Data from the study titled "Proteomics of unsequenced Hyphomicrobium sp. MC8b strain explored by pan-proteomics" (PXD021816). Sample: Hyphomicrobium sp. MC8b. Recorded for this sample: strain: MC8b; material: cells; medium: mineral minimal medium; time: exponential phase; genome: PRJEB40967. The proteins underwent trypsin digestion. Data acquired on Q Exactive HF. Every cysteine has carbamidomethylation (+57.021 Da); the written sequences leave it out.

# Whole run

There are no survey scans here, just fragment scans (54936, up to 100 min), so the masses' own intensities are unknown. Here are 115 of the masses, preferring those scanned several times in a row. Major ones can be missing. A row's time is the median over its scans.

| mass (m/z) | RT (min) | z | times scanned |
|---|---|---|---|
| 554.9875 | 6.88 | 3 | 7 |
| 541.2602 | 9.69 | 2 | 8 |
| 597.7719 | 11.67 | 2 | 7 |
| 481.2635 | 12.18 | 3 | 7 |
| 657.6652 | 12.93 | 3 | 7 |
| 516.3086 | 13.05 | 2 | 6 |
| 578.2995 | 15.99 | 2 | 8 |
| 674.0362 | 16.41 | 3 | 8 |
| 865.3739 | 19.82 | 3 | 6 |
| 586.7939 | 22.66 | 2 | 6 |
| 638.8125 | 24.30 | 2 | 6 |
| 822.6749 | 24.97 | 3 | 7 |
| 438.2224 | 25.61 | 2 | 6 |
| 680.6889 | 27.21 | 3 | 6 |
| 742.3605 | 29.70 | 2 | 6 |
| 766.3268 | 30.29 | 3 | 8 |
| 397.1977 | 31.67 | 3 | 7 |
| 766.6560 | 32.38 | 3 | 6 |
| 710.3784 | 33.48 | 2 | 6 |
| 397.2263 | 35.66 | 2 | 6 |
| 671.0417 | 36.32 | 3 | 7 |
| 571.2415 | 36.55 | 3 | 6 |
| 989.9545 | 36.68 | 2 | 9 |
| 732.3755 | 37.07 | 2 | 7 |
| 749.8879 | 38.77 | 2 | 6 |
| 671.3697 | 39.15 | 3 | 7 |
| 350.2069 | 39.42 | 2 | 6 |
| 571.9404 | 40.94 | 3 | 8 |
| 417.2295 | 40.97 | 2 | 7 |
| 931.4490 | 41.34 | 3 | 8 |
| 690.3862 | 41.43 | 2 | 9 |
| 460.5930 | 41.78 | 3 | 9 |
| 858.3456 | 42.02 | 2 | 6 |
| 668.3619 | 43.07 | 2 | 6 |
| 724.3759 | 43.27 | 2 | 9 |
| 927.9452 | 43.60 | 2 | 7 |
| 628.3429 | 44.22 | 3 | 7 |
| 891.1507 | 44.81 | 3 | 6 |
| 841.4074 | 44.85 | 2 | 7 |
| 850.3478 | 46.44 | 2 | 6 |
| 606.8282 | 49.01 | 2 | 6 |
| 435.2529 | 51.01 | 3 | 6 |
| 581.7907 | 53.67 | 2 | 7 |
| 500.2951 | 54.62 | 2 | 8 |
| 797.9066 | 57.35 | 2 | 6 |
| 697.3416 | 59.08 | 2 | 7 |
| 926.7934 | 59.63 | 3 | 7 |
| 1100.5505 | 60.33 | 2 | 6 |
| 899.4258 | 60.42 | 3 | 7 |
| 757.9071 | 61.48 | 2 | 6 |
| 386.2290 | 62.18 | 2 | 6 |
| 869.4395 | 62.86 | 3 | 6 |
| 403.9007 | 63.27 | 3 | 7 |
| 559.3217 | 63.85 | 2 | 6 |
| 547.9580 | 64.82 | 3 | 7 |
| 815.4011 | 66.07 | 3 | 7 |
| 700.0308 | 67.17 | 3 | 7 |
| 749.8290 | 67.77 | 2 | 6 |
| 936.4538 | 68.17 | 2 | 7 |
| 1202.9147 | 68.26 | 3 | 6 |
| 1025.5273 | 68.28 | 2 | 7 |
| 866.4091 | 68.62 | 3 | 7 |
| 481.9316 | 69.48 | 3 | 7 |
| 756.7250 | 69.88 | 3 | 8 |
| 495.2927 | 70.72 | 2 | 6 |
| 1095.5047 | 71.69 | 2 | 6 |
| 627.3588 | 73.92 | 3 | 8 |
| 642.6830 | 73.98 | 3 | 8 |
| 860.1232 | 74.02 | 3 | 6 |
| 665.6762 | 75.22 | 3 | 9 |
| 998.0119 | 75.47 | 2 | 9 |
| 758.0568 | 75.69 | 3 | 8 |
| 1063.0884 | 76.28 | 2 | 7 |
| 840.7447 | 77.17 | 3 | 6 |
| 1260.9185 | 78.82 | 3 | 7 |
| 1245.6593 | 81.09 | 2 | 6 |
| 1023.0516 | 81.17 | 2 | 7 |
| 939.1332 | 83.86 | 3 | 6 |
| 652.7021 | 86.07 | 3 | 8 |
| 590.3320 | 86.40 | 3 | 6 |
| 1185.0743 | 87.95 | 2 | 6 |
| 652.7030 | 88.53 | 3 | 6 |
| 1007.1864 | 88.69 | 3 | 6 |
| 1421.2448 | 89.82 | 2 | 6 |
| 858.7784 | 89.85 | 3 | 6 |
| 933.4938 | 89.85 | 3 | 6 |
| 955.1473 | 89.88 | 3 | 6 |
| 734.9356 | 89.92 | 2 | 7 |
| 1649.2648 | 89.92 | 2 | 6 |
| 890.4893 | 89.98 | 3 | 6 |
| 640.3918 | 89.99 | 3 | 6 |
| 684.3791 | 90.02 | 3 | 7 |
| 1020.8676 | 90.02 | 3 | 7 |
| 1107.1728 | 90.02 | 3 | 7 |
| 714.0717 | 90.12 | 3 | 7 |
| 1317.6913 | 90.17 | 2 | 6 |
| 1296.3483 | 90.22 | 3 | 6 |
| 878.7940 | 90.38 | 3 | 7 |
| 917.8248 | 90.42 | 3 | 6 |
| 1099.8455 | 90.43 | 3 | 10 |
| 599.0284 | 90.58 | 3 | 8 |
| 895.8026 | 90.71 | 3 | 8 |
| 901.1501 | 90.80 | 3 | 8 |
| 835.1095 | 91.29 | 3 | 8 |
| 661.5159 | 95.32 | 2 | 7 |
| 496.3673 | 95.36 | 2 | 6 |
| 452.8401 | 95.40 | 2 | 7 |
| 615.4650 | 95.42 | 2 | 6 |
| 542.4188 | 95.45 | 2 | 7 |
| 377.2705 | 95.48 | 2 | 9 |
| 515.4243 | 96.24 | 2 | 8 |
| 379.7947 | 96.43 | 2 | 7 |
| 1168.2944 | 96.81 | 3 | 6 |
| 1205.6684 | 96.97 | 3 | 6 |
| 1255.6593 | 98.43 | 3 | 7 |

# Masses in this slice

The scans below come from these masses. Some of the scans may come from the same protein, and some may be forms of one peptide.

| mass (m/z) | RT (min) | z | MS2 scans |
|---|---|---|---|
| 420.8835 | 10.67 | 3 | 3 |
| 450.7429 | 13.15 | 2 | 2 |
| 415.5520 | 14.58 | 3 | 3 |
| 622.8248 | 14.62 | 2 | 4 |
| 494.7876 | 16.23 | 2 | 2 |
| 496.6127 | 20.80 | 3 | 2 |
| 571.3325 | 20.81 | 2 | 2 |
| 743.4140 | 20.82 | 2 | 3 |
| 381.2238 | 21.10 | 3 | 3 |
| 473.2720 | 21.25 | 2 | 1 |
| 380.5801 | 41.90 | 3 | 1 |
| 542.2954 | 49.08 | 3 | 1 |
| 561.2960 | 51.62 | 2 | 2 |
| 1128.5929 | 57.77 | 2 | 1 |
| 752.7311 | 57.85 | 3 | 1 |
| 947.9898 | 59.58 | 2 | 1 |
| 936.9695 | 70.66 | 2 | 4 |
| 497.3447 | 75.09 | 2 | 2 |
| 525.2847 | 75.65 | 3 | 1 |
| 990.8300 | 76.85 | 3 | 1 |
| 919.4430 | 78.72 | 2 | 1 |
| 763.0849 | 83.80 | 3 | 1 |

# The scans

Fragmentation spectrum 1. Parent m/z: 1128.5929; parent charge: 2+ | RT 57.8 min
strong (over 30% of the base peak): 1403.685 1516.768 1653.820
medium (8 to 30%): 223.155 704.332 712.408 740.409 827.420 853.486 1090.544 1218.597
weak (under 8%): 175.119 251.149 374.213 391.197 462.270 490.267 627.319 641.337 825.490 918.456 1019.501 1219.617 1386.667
Peak annotations:
175.119 → y1 +R
374.213 → y3 +AQ
704.332 → y7
918.456 → y9 +TL
1019.501 → y10 +T
1090.544 → y11 +A
1218.597 → y12 +Q
1403.685 → y14 +GQ
1516.768 → y15 +I
1653.820 → y16 +H
827.420 → y16++
490.267 → b5
740.409 → b7 +IH
853.486 → b8 +I
1386.667 → y14-NH3
462.270 → a5
712.408 → a7
825.490 → a8
223.155 → int. IH-CO
251.149 → int. IH
391.197 → int. GLGY
Leading candidate: VGLGYIHIGQQATTLSGGEAQR 99%
Protein: UvrABC system protein A (uvrA, A0A1I7N2N1, Hyphomicrobium facile)

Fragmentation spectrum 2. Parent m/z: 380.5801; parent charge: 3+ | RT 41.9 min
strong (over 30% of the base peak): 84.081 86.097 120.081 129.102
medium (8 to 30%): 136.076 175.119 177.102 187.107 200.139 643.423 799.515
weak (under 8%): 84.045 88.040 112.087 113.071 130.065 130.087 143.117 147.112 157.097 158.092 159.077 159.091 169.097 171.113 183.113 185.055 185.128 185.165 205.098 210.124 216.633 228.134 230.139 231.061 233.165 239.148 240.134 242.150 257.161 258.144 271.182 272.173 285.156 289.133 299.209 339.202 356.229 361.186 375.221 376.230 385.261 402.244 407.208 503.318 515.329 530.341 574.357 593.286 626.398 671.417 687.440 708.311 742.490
Peak annotations:
147.112 → y1 +K
530.341 → y4 +QVR
643.423 → y5 +L
742.490 → y6 +V
799.515 → y7 +G
171.113 → b2 +IG
228.134 → b3 +G
129.102 → y1-H2O
130.087 → y1-NH3
385.261 → y3-NH3
257.161 → y4-NH3++
626.398 → y5-NH3
210.124 → b3-H2O
143.117 → a2
200.139 → a3
285.156 → int. GGLG
84.045 → Q-NH3 immonium
84.081 → K-NH3 immonium
86.097 → L/I immonium
112.087 → R-NH3 immonium
Leading candidate: IGGLGVLQVRK 99%
Protein: Histone-like DNA-binding protein (HYPDE_22678, N0B1Z0, Hyphomicrobium denitrificans)

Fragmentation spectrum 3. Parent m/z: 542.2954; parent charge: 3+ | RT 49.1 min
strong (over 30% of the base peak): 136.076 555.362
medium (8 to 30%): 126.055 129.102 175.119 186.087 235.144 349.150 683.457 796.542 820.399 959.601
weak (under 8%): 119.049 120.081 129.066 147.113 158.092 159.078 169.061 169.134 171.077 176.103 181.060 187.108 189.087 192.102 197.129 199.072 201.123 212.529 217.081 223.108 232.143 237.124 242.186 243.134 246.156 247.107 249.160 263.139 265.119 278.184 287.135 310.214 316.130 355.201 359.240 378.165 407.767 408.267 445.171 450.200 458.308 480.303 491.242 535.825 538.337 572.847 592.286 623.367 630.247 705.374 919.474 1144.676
Peak annotations:
175.119 → y1 +R
246.156 → y2 +A
359.240 → y3 +L
458.308 → y4 +V
555.362 → y5 +P
278.184 → y5++
683.457 → y6 +K
796.542 → y7 +L
959.601 → y8 +Y
480.303 → y8++
1144.676 → y10 +GQ
572.847 → y10++
623.367 → y11++ +T
217.081 → b2 +ES
158.092 → y1-NH3
538.337 → y5-NH3
535.825 → y9-NH3++
199.072 → b2-H2O
189.087 → a2
159.078 → int. TG
169.134 → int. PV-CO
186.087 → int. GQ
197.129 → int. PV
237.124 → int. YT-CO
242.186 → int. LK
247.107 → int. YT-H2O
265.119 → int. YT
287.135 → int. TGQ
310.214 → int. PVL
349.150 → int. GQY
450.200 → int. YTGQ
136.076 → Y immonium
Leading candidate: ESYTGQYLKPVLAR 99%
Protein: UvrABC system protein A (uvrA, A0A1I7N2N1, Hyphomicrobium facile)

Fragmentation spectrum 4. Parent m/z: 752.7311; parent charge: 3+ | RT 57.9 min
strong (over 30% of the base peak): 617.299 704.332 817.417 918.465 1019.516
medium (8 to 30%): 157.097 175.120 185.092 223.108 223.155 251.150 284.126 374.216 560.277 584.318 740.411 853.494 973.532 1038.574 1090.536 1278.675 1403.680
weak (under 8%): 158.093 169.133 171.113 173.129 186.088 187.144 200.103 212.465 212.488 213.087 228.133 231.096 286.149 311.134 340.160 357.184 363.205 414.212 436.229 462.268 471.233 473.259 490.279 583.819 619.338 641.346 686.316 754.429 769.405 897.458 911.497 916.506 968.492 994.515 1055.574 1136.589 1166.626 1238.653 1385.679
The same neutral mass as scan 1, at another charge and at about the same time. Recurring here: scan 1's b7, b8, y1, y3, y7, y9, y10 and y14.
Peak annotations:
175.120 → y1 +R
374.216 → y3 +AQ
560.277 → y5 +GE
617.299 → y6 +G
704.332 → y7 +S
817.417 → y8 +L
918.465 → y9 +T
1019.516 → y10 +T
1403.680 → y14
157.097 → b2 +VG
740.411 → b7
853.494 → b8 +I
1038.574 → b10 +GQ
1166.626 → b11 +Q
583.819 → b11++
619.338 → b12++ +A
158.093 → y1-NH3
286.149 → y2-NH3
357.184 → y3-NH3
686.316 → y7-H2O
1385.679 → y14-H2O
968.492 → b20-H2O++
171.113 → int. GL
186.088 → int. GQ
200.103 → int. QA
223.155 → int. IH-CO
228.133 → int. GLG
251.150 → int. IH
414.212 → int. YIH
436.229 → int. HIGQ
471.233 → int. GYIH
Leading candidate: VGLGYIHIGQQATTLSGGEAQR 99%
Protein: UvrABC system protein A (uvrA, A0A1I7N2N1, Hyphomicrobium facile)

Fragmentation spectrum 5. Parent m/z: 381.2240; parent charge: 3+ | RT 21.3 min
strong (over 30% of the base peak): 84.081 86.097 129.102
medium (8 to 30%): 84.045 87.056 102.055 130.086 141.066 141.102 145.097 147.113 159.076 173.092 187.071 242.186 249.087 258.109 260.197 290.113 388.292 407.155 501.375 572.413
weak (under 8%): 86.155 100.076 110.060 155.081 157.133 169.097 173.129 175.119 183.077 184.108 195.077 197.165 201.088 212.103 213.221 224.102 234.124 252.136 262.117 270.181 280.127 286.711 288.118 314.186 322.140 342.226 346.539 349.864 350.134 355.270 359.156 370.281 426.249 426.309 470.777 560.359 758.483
Peak annotations:
147.113 → y1 +K
260.197 → y2 +I
388.292 → y3 +K
501.375 → y4 +I
572.413 → y5 +A
286.711 → y5++
758.483 → y7 +GE
212.103 → b2 +NP
129.102 → y1-H2O
130.086 → y1-NH3
242.186 → y2-H2O
370.281 → y3-H2O
342.226 → y6-H2O++
195.077 → b2-NH3
87.056 → a1
184.108 → a2
258.109 → int. GEA
288.118 → int. TGE
355.270 → int. IKI
359.156 → int. ATGE
426.309 → int. AIKI
84.045 → E-H2O immonium
84.081 → K-NH3 immonium
86.097 → L/I immonium
102.055 → E immonium
Leading candidate: NPATGEAIKIK 99%
Protein: Histone-like DNA-binding protein (HYPDE_22678, N0B1Z0, Hyphomicrobium denitrificans)

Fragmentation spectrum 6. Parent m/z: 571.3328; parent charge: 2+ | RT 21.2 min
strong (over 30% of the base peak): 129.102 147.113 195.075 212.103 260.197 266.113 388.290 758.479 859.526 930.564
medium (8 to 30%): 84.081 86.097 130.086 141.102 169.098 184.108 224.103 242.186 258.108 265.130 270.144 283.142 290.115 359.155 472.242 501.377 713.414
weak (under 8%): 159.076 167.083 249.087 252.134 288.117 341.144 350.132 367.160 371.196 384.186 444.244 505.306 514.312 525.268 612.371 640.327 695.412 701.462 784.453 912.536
The same neutral mass as scan 5, at another charge and at about the same time. The peaks in common include scan 5's b2, y1, y2, y3, y4 and y7.
Peak annotations:
147.113 → y1 +K
260.197 → y2 +I
388.290 → y3 +K
501.377 → y4 +I
701.462 → y6 +EA
758.479 → y7 +G
859.526 → y8 +T
930.564 → y9 +A
514.312 → y10++ +P
212.103 → b2 +NP
283.142 → b3 +A
384.186 → b4 +T
129.102 → y1-H2O
130.086 → y1-NH3
242.186 → y2-H2O
505.306 → y10-H2O++
195.075 → b2-NH3
265.130 → b3-H2O
266.113 → b3-NH3
367.160 → b4-NH3
184.108 → a2
141.102 → int. PA-CO
159.076 → int. TG
169.098 → int. PA
252.134 → int. PAT-H2O
258.108 → int. GEA
270.144 → int. PAT
288.117 → int. TGE
359.155 → int. ATGE
371.196 → int. GEAI
84.081 → K-NH3 immonium
86.097 → L/I immonium
Leading candidate: NPATGEAIKIK 99%
Protein: Histone-like DNA-binding protein (HYPDE_22678, N0B1Z0, Hyphomicrobium denitrificans)

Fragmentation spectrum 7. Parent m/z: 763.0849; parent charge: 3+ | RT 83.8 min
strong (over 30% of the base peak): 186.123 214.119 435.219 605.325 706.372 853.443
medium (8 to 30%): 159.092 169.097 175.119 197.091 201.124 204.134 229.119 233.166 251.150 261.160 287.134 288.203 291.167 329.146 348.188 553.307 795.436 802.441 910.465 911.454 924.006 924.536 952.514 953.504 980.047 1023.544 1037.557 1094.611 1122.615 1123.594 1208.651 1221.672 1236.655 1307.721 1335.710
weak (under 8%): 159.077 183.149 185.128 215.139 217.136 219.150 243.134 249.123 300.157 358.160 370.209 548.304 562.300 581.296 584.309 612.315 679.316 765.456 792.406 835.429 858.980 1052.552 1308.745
Peak annotations:
204.134 → y2 +GK
291.167 → y3 +S
348.188 → y4 +G
435.219 → y5 +S
548.304 → y6 +L
605.325 → y7 +G
706.372 → y8 +T
853.443 → y9 +F
952.514 → y10 +V
802.441 → y16++
858.980 → y17++ +I
980.047 → y19++ +LE
1037.557 → y20++ +D
214.119 → b2 +NV
329.146 → b3 +D
1236.655 → b11
1335.710 → b12 +V
835.429 → y9-H2O
197.091 → b2-NH3
186.123 → a2
159.077 → int. TG
185.128 → int. AL
201.124 → int. LS
215.139 → int. LE-CO
229.119 → int. DL
243.134 → int. LE
249.123 → int. FT
300.157 → int. DAL
358.160 → int. DLE
553.307 → int. PRDAL
Leading candidate: NVDLEIPRDALVVFTGLSGSGK 99%
Protein: UvrABC system protein A (uvrA, A0A1I7N2N1, Hyphomicrobium facile)

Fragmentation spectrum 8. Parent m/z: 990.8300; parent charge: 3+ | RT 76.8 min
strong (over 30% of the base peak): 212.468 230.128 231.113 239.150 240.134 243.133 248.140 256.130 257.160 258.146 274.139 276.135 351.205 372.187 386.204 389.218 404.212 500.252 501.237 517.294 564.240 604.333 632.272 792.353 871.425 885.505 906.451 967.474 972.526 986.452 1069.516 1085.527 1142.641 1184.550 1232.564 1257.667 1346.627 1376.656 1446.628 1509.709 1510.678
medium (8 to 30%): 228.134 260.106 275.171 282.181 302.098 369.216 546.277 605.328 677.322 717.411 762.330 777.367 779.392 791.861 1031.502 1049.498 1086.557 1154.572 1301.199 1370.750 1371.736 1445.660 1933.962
Peak annotations:
275.171 → y2 +QK
404.212 → y3 +E
517.294 → y4 +I
604.333 → y5 +S
717.411 → y6 +I
885.505 → y8 +PA
972.526 → y9 +S
1142.641 → y11 +GL
1257.667 → y12 +D
1370.750 → y13 +I
1933.962 → y18
276.135 → b2 +QF
389.218 → b3 +L
257.160 → y2-H2O
258.146 → y2-NH3
386.204 → y3-H2O
1086.557 → y20-H2O++
372.187 → b3-NH3
500.252 → b4-H2O
501.237 → b4-NH3
632.272 → b5-NH3
762.330 → b6-H2O
1445.660 → b12-NH3
791.861 → b13-NH3++
248.140 → a2
243.133 → int. LE
256.130 → int. SPA
260.106 → int. MQ
282.181 → int. PAI
369.216 → int. LSPA
564.240 → int. PDVDH
677.322 → int. PDVDHI
Leading candidate: QFLEMMQKPDVDHIDGLSPAISIEQK at M+1 90%; QFLEMMQ[+0.9840]KPDVDHIDGLSPAISIEQK 10%
The extra dalton could be deamidation or an isotope peak.
Protein: UvrABC system protein A (uvrA, A0A1I7N2N1, Hyphomicrobium facile)

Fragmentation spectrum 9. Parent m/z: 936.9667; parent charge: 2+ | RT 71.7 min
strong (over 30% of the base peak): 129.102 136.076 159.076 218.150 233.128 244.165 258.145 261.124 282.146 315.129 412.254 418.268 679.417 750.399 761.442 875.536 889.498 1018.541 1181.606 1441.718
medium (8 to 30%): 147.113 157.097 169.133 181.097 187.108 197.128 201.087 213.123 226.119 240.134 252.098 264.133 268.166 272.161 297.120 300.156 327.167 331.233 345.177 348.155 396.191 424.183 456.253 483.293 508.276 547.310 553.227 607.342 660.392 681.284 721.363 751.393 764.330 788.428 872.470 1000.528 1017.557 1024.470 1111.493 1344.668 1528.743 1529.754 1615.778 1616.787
Peak annotations:
147.113 → y1 +K
218.150 → y2 +A
331.233 → y3 +L
418.268 → y4 +S
547.310 → y5 +E
660.392 → y6 +L
761.442 → y7 +T
889.498 → y8 +Q
1018.541 → y9 +E
1181.606 → y10 +Y
1344.668 → y11 +Y
1441.718 → y12 +P
721.363 → y12++
1528.743 → y13 +S
1615.778 → y14 +S
159.076 → b2 +TG
258.145 → b3 +V
345.177 → b4 +S
129.102 → y1-H2O
872.470 → y8-NH3
1000.528 → y9-H2O
240.134 → b3-H2O
327.167 → b4-H2O
157.097 → int. GV
187.108 → int. VS
233.128 → int. PY-CO
261.124 → int. PY
272.161 → int. SLA
348.155 → int. SPY
424.183 → int. PYY
553.227 → int. PYYE
681.284 → int. PYYEQ
136.076 → Y immonium
1529.754 → y13 M+1
1616.787 → y14 M+1
Leading candidate: TGVSSPYYEQTLESLAK 99%
Protein: UvrABC system protein A (uvrA, A0A1I7N2N1, Hyphomicrobium facile)

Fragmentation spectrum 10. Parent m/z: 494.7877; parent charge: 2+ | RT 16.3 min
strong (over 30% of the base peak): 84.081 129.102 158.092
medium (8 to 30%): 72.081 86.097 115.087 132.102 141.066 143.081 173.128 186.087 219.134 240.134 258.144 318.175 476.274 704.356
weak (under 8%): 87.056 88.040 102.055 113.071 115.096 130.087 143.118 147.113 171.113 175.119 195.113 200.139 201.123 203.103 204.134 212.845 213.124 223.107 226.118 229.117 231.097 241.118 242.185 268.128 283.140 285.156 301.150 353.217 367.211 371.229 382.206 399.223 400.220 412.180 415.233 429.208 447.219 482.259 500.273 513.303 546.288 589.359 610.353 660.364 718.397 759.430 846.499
Peak annotations:
132.102 → y1 +I
219.134 → y2 +S
476.274 → y4 +KE
589.359 → y5 +L
718.397 → y6 +E
846.499 → y7 +K
143.081 → b2 +AA
400.220 → b4 +KE
513.303 → b5 +L
201.123 → y2-H2O
415.233 → y7-NH3++
382.206 → b4-H2O
115.087 → a2
353.217 → int. KEL-H2O
371.229 → int. KEL
500.273 → int. ELKE
84.081 → K-NH3 immonium
86.097 → L/I immonium
102.055 → E immonium
Leading candidate: AAKELKESI 99%
Protein: Histone-like DNA-binding protein (HYPDE_22678, N0B1Z0, Hyphomicrobium denitrificans)

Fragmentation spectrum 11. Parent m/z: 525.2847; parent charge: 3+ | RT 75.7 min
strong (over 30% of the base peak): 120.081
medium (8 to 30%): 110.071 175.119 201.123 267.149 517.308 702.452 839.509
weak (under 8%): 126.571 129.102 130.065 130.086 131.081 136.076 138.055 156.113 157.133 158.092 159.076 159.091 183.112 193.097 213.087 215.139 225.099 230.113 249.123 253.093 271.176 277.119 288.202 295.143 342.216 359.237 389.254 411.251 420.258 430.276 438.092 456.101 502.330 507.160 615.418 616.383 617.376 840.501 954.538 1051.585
Peak annotations:
175.119 → y1 +R
288.202 → y2 +L
389.254 → y3 +T
502.330 → y4 +L
615.418 → y5 +L
702.452 → y6 +S
839.509 → y7 +H
420.258 → y7++
954.538 → y8 +D
1051.585 → y9 +P
295.143 → b2 +FF
158.092 → y1-NH3
271.176 → y2-NH3
411.251 → y7-H2O++
267.149 → a2
183.112 → int. SL-H2O
201.123 → int. SL
213.087 → int. PD
215.139 → int. LT
225.099 → int. HS
249.123 → int. FE-CO
253.093 → int. DH
277.119 → int. FE
110.071 → H immonium
120.081 → F immonium
Leading candidate: FFEVPDHSLLTLR 99%

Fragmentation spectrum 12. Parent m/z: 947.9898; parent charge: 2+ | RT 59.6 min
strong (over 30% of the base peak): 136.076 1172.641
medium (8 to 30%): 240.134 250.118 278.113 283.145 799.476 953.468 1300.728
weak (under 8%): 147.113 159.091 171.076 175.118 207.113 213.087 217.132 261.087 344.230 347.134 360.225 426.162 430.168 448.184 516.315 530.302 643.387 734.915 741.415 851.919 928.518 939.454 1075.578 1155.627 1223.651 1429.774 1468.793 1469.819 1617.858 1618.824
Peak annotations:
175.118 → y1 +R
530.302 → y5
643.387 → y6 +I
799.476 → y8 +GV
928.518 → y9 +E
1075.578 → y10 +F
1172.641 → y11 +P
1300.728 → y12 +K
1429.774 → y13 +E
1617.858 → y15 +ST
278.113 → b2 +NY
261.087 → b2-NH3
347.134 → b3-H2O
448.184 → b4-H2O
851.919 → b16-H2O++
250.118 → a2
136.076 → Y immonium
Leading candidate: NYSTEKPFEGVIGNIAR 99%
Protein: UvrABC system protein A (uvrA, A0A1I7N2N1, Hyphomicrobium facile)

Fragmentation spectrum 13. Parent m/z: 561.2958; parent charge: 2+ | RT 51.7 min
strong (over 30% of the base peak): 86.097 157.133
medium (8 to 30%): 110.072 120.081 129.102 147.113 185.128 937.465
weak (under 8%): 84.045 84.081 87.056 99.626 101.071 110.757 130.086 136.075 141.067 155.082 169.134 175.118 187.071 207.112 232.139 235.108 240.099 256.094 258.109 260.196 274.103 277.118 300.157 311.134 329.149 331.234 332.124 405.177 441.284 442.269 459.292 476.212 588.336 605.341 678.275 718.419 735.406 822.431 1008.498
Peak annotations:
147.113 → y1 +K
260.196 → y2 +L
331.234 → y3 +A
459.292 → y4 +Q
588.336 → y5 +E
735.406 → y6 +F
822.431 → y7 +S
937.465 → y8 +D
1008.498 → y9 +A
185.128 → b2 +LA
300.157 → b3 +D
129.102 → y1-H2O
130.086 → y1-NH3
441.284 → y4-H2O
442.269 → y4-NH3
157.133 → a2
187.071 → int. AD
207.112 → int. SF-CO
235.108 → int. SF
240.099 → int. EQ-H2O
256.094 → int. ADS-H2O
258.109 → int. EQ
274.103 → int. ADS
277.118 → int. FE
405.177 → int. FEQ
476.212 → int. FEQA
84.045 → E-H2O immonium
84.081 → K-NH3 immonium
86.097 → L/I immonium
101.071 → Q immonium
120.081 → F immonium
Leading candidate: LADSFEQALK 99%
Protein: a variant or close relative of UvrABC system protein A (uvrA, A0A1I7N2N1, Hyphomicrobium facile)

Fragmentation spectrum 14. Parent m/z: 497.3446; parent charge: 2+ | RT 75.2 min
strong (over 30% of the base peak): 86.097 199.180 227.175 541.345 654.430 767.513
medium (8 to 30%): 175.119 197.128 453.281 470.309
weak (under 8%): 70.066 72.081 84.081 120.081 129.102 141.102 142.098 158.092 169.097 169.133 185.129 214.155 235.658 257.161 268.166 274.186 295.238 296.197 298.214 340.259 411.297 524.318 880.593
Peak annotations:
175.119 → y1 +R
274.186 → y2 +V
470.309 → y4 +PV
235.658 → y4++
541.345 → y5 +A
654.430 → y6 +L
767.513 → y7 +I
880.593 → y8 +L
227.175 → b2 +LL
340.259 → b3 +I
158.092 → y1-NH3
257.161 → y2-NH3
453.281 → y4-NH3
524.318 → y5-NH3
199.180 → a2
141.102 → int. AP-CO
169.097 → int. AP
169.133 → int. PV-CO
185.129 → int. LA
197.128 → int. PV
268.166 → int. APV
296.197 → int. PVV
298.214 → int. ILA
411.297 → int. LILA
70.066 → P immonium
72.081 → V immonium
86.097 → L/I immonium
Leading candidate: LLILAPVVR 99%
Protein: UvrABC system protein A (uvrA, A0A1I7N2N1, Hyphomicrobium facile)

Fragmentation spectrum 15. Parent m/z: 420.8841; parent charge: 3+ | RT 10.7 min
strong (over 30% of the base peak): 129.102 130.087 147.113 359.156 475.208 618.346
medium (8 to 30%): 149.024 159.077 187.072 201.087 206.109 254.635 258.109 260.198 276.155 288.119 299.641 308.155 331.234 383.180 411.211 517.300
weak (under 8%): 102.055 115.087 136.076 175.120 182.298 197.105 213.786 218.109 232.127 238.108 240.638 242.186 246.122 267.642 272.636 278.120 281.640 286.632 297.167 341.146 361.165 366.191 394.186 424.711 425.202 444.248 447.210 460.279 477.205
Peak annotations:
147.113 → y1 +K
260.198 → y2 +I
331.234 → y3 +A
460.279 → y4 +E
517.300 → y5 +G
618.346 → y6 +T
361.165 → b3 +M[+15.9949]GR
475.208 → b4 +N
238.108 → b4++
286.632 → b5++ +P
129.102 → y1-H2O
130.087 → y1-NH3
242.186 → y2-H2O
297.167 → b3-CH4SO
411.211 → b4-CH4SO
278.120 → b5-NH3++
447.210 → a4
258.109 → int. GEA
288.119 → int. TGE
359.156 → int. ATGE
102.055 → E immonium
Leading candidate: M[+15.9949]GRNPATGEAIK 99%
Protein: Histone-like DNA-binding protein (HYPDE_22678, N0B1Z0, Hyphomicrobium denitrificans)

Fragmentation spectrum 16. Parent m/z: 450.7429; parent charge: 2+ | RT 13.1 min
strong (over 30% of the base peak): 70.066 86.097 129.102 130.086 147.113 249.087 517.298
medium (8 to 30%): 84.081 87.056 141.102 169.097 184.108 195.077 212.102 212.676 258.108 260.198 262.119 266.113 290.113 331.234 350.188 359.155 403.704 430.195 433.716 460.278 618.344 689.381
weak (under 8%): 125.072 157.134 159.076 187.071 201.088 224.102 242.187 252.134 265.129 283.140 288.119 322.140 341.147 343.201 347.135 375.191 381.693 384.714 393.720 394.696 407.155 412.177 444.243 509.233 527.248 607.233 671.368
Compared with scan 5, the neutral mass is about 241.18 Da lighter. Recurring here: that scan's b2, y1 and y2. Shifted by that mass: that scan's y5 to 331.234 (y3 here), y7 to 517.298 (y5 here).
Peak annotations:
147.113 → y1 +K
260.198 → y2 +I
331.234 → y3 +A
460.278 → y4 +E
517.298 → y5 +G
618.344 → y6 +T
689.381 → y7 +A
393.720 → y8++ +P
212.102 → b2 +NP
283.140 → b3 +A
129.102 → y1-H2O
130.086 → y1-NH3
242.187 → y2-H2O
671.368 → y7-H2O
384.714 → y8-H2O++
195.077 → b2-NH3
265.129 → b3-H2O
266.113 → b3-NH3
87.056 → a1
184.108 → a2
141.102 → int. PA-CO
159.076 → int. TG
169.097 → int. PA
187.071 → int. GE
201.088 → int. EA
258.108 → int. GEA
288.119 → int. TGE
359.155 → int. ATGE
527.248 → int. PATGEA
70.066 → P immonium
84.081 → K-NH3 immonium
86.097 → L/I immonium
Leading candidate: NPATGEAIK 99%
Protein: Histone-like DNA-binding protein (HYPDE_22678, N0B1Z0, Hyphomicrobium denitrificans)

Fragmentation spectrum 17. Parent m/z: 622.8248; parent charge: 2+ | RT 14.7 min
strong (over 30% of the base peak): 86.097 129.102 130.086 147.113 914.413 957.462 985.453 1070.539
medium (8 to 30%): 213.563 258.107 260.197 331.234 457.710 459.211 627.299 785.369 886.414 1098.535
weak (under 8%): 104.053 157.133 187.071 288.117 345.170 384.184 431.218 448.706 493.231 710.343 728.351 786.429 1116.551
Relative to scan 15, this peptide measures about 16.00 Da lighter. Recurring here: scan 15's y1, y2 and y3. Shifted by that mass: that scan's b3 to 345.170, b4 to 459.211.
Peak annotations:
147.113 → y1 +K
260.197 → y2 +I
331.234 → y3 +A
786.429 → y8
345.170 → b3 +MGR
459.211 → b4 +N
627.299 → b6 +PA
728.351 → b7 +T
785.369 → b8 +G
914.413 → b9 +E
457.710 → b9++
985.453 → b10 +A
493.231 → b10++
1098.535 → b11 +I
129.102 → y1-H2O
130.086 → y1-NH3
710.343 → b7-H2O
384.184 → b8-H2O++
448.706 → b9-H2O++
431.218 → a4
886.414 → a9
957.462 → a10
1070.539 → a11
187.071 → int. GE
258.107 → int. GEA
288.117 → int. TGE
86.097 → L/I immonium
104.053 → M immonium
Leading candidate: MGRNPATGEAIK 99%
Protein: Histone-like DNA-binding protein (HYPDE_22678, N0B1Z0, Hyphomicrobium denitrificans)

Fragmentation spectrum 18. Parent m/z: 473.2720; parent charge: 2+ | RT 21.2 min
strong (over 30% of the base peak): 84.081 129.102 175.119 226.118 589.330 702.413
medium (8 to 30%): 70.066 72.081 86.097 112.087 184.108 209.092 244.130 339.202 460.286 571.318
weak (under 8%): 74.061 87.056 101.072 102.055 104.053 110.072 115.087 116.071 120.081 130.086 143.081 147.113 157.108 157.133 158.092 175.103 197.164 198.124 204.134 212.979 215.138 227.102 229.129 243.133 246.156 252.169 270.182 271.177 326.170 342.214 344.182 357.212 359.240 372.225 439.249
Peak annotations:
175.119 → y1 +R
246.156 → y2 +A
359.240 → y3 +L
460.286 → y4 +T
589.330 → y5 +E
702.413 → y6 +L
244.130 → b2 +DK
357.212 → b3 +L
157.108 → y1-H2O
158.092 → y1-NH3
229.129 → y2-NH3
342.214 → y3-NH3
571.318 → y5-H2O
226.118 → b2-H2O
227.102 → b2-NH3
339.202 → b3-H2O
215.138 → int. TL
243.133 → int. LE
326.170 → int. LET-H2O
344.182 → int. LET
74.061 → T immonium
84.081 → K-NH3 immonium
86.097 → L/I immonium
102.055 → E immonium
112.087 → R-NH3 immonium
Leading candidate: DKLETLAR 99%
Protein: UvrABC system protein A (uvrA, A0A1I7N2N1, Hyphomicrobium facile)

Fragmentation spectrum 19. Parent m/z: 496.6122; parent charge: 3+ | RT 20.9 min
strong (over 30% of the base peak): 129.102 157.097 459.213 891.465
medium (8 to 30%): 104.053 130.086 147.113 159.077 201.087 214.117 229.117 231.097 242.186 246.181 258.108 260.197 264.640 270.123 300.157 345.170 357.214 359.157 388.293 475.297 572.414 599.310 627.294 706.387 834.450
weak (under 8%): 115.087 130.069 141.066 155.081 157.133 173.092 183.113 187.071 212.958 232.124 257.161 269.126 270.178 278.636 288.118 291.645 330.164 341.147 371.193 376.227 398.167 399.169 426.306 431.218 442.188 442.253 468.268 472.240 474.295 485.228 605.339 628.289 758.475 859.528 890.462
Peak annotations:
147.113 → y1 +K
260.197 → y2 +I
388.293 → y3 +K
572.414 → y5 +AI
758.475 → y7 +GE
859.528 → y8 +T
345.170 → b3 +MGR
173.092 → b3++
459.213 → b4 +N
278.636 → b5++ +P
627.294 → b6 +A
129.102 → y1-H2O
130.086 → y1-NH3
242.186 → y2-H2O
442.188 → b4-NH3
270.123 → b5-NH3++
431.218 → a4
599.310 → a6
258.108 → int. GEA
288.118 → int. TGE
359.157 → int. ATGE
371.193 → int. GEAI
426.306 → int. AIKI
104.053 → M immonium
Leading candidate: MGRNPATGEAIKIK at M+2 99%
Protein: Histone-like DNA-binding protein (HYPDE_22678, N0B1Z0, Hyphomicrobium denitrificans)

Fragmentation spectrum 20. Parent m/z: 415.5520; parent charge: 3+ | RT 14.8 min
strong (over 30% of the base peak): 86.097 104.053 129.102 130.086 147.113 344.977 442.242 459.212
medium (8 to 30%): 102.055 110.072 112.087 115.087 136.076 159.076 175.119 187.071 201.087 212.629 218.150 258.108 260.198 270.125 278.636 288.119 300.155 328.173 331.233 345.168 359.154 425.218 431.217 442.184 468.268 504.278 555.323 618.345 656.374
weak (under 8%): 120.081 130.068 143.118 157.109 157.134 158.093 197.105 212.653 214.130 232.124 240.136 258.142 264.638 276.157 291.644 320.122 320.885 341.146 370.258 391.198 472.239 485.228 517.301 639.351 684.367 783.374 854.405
The same neutral mass as scan 17, in a different charge state and at about the same time. The peaks in common include that scan's b3, b4, y1, y2 and y3.
Peak annotations:
147.113 → y1 +K
260.198 → y2 +I
331.233 → y3 +A
517.301 → y5 +GE
618.345 → y6 +T
345.168 → b3 +MGR
459.212 → b4 +N
278.636 → b5++ +P
129.102 → y1-H2O
130.086 → y1-NH3
442.184 → b4-NH3
270.125 → b5-NH3++
431.217 → a4
258.108 → int. GEA
288.119 → int. TGE
328.173 → int. GRN
359.154 → int. ATGE
86.097 → L/I immonium
102.055 → E immonium
104.053 → M immonium
112.087 → R-NH3 immonium
Leading candidate: MGRNPATGEAIK 99%
Protein: Histone-like DNA-binding protein (HYPDE_22678, N0B1Z0, Hyphomicrobium denitrificans)

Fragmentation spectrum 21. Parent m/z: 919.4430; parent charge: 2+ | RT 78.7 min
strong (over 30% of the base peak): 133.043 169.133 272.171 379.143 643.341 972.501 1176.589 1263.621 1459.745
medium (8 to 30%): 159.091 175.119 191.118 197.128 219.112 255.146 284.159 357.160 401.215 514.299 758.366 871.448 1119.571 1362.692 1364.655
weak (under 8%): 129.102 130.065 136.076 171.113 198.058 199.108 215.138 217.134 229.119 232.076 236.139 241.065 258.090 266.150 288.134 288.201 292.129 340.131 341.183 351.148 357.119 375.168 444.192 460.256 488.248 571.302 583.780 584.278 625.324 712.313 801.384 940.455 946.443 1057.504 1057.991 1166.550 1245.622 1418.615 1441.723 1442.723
Peak annotations:
175.119 → y1 +R
272.171 → y2 +P
401.215 → y3 +E
514.299 → y4 +I
643.341 → y5 +E
758.366 → y6 +D
871.448 → y7 +I
972.501 → y8 +T
1119.571 → y9 +F
1176.589 → y10 +G
1263.621 → y11 +S
1362.692 → y12 +V
1459.745 → y13 +P
219.112 → b2 +FA
379.143 → b3 +C
255.146 → y2-NH3
625.324 → y5-H2O
1245.622 → y11-H2O
1441.723 → y13-H2O
1442.723 → y13-NH3
801.384 → y14-H2O++
191.118 → a2
351.148 → a3
169.133 → int. PV-CO
197.128 → int. PV
215.138 → int. TI
229.119 → int. ID
232.076 → int. AC
258.090 → int. CP
266.150 → int. PVS-H2O
284.159 → int. PVS
292.129 → int. SGF
341.183 → int. PVSG
357.160 → int. CPV
444.192 → int. CPVS
488.248 → int. PVSGF
133.043 → C(cam) immonium
Leading candidate: FACPVSGFTIDEIEPR 99%
Protein: UvrABC system protein A (uvrA, A0A1I7N2N1, Hyphomicrobium facile)

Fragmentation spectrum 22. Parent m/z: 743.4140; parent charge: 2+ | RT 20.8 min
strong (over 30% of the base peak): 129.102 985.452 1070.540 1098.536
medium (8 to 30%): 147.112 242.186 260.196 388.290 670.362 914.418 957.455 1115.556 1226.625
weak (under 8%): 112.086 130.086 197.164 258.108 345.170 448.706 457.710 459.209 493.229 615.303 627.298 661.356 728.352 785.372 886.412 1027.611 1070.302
Compared with scan 17, the neutral mass is about 241.18 Da heavier. The peaks in common include that scan's b8, b9, b9++, b10, b10++, b11, y1 and y2. Moved by the same mass: that scan's y8 to 1027.611 (y10 here).
Peak annotations:
147.112 → y1 +K
260.196 → y2 +I
388.290 → y3 +K
1027.611 → y10
345.170 → b3 +MGR
459.209 → b4 +N
627.298 → b6 +PA
728.352 → b7 +T
785.372 → b8 +G
914.418 → b9 +E
457.710 → b9++
985.452 → b10 +A
493.229 → b10++
1098.536 → b11 +I
1226.625 → b12 +K
670.362 → b13++ +I
129.102 → y1-H2O
130.086 → y1-NH3
242.186 → y2-H2O
448.706 → b9-H2O++
661.356 → b13-H2O++
886.412 → a9
957.455 → a10
1070.540 → a11
258.108 → int. GEA
112.086 → R-NH3 immonium
Leading candidate: MGRNPATGEAIKIK 99%
Protein: Histone-like DNA-binding protein (HYPDE_22678, N0B1Z0, Hyphomicrobium denitrificans)

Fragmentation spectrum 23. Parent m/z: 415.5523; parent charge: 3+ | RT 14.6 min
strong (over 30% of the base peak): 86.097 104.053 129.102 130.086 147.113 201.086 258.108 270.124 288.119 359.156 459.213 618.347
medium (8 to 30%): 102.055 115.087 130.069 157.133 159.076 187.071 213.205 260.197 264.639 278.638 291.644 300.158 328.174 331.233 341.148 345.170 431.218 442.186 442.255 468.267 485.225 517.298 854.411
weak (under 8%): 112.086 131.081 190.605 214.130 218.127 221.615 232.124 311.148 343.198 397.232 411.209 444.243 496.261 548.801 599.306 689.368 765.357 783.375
The same neutral mass as scan 17, at another charge and at about the same time. The peaks in common include scan 17's b3, b4, y1, y2 and y3.
Peak annotations:
147.113 → y1 +K
260.197 → y2 +I
331.233 → y3 +A
517.298 → y5 +GE
618.347 → y6 +T
345.170 → b3 +MGR
459.213 → b4 +N
278.638 → b5++ +P
129.102 → y1-H2O
130.086 → y1-NH3
442.186 → b4-NH3
270.124 → b5-NH3++
431.218 → a4
131.081 → int. TG-CO
159.076 → int. TG
187.071 → int. GE
201.086 → int. EA
214.130 → int. GR
258.108 → int. GEA
288.119 → int. TGE
328.174 → int. GRN
359.156 → int. ATGE
86.097 → L/I immonium
102.055 → E immonium
104.053 → M immonium
112.086 → R-NH3 immonium
Leading candidate: MGRNPATGEAIK 99%
Protein: Histone-like DNA-binding protein (HYPDE_22678, N0B1Z0, Hyphomicrobium denitrificans)

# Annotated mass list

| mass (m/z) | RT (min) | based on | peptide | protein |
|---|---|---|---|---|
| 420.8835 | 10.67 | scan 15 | M[+15.9949]GRNPATGEAIK | Histone-like DNA-binding protein (N0B1Z0) |
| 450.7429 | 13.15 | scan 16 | NPATGEAIK | Histone-like DNA-binding protein (N0B1Z0) |
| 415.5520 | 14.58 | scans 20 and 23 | MGRNPATGEAIK | Histone-like DNA-binding protein (N0B1Z0) |
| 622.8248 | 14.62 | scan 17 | MGRNPATGEAIK | Histone-like DNA-binding protein (N0B1Z0) |
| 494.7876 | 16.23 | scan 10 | AAKELKESI | Histone-like DNA-binding protein (N0B1Z0) |
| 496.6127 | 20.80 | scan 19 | MGRNPATGEAIKIK at M+2 | Histone-like DNA-binding protein (N0B1Z0) |
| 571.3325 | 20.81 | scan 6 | NPATGEAIKIK | Histone-like DNA-binding protein (N0B1Z0) |
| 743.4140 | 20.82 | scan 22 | MGRNPATGEAIKIK | Histone-like DNA-binding protein (N0B1Z0) |
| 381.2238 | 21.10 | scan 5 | NPATGEAIKIK | Histone-like DNA-binding protein (N0B1Z0) |
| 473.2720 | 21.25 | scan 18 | DKLETLAR | uvrA |
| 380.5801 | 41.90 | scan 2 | IGGLGVLQVRK | Histone-like DNA-binding protein (N0B1Z0) |
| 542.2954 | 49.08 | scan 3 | ESYTGQYLKPVLAR | uvrA |
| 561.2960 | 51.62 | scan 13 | LADSFEQALK | a variant or close relative of uvrA |
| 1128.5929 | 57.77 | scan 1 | VGLGYIHIGQQATTLSGGEAQR | uvrA |
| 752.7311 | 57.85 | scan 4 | VGLGYIHIGQQATTLSGGEAQR | uvrA |
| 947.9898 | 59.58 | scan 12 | NYSTEKPFEGVIGNIAR | uvrA |
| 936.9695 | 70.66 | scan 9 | TGVSSPYYEQTLESLAK | uvrA |
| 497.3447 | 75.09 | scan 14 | LLILAPVVR | uvrA |
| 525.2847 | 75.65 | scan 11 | FFEVPDHSLLTLR | - |
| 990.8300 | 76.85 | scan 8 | QFLEMMQKPDVDHIDGLSPAISIEQK at M+1 | uvrA |
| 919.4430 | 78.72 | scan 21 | FACPVSGFTIDEIEPR | uvrA |
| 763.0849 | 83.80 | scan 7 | NVDLEIPRDALVVFTGLSGSGK | uvrA |

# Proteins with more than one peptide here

- Scans 1, 3, 4, 7, 8, 9, 12, 13, 14, 18 and 21: 10 peptides of UvrABC system protein A (uvrA, A0A1I7N2N1, Hyphomicrobium facile) or of its close relatives.
- Scans 2, 5, 6, 10, 15, 16, 17, 19, 20, 22 and 23: 6 peptides of Histone-like DNA-binding protein (HYPDE_22678, N0B1Z0, Hyphomicrobium denitrificans). These scans cover residues 58-68, 73-86 and 95-103 of its 103 residues.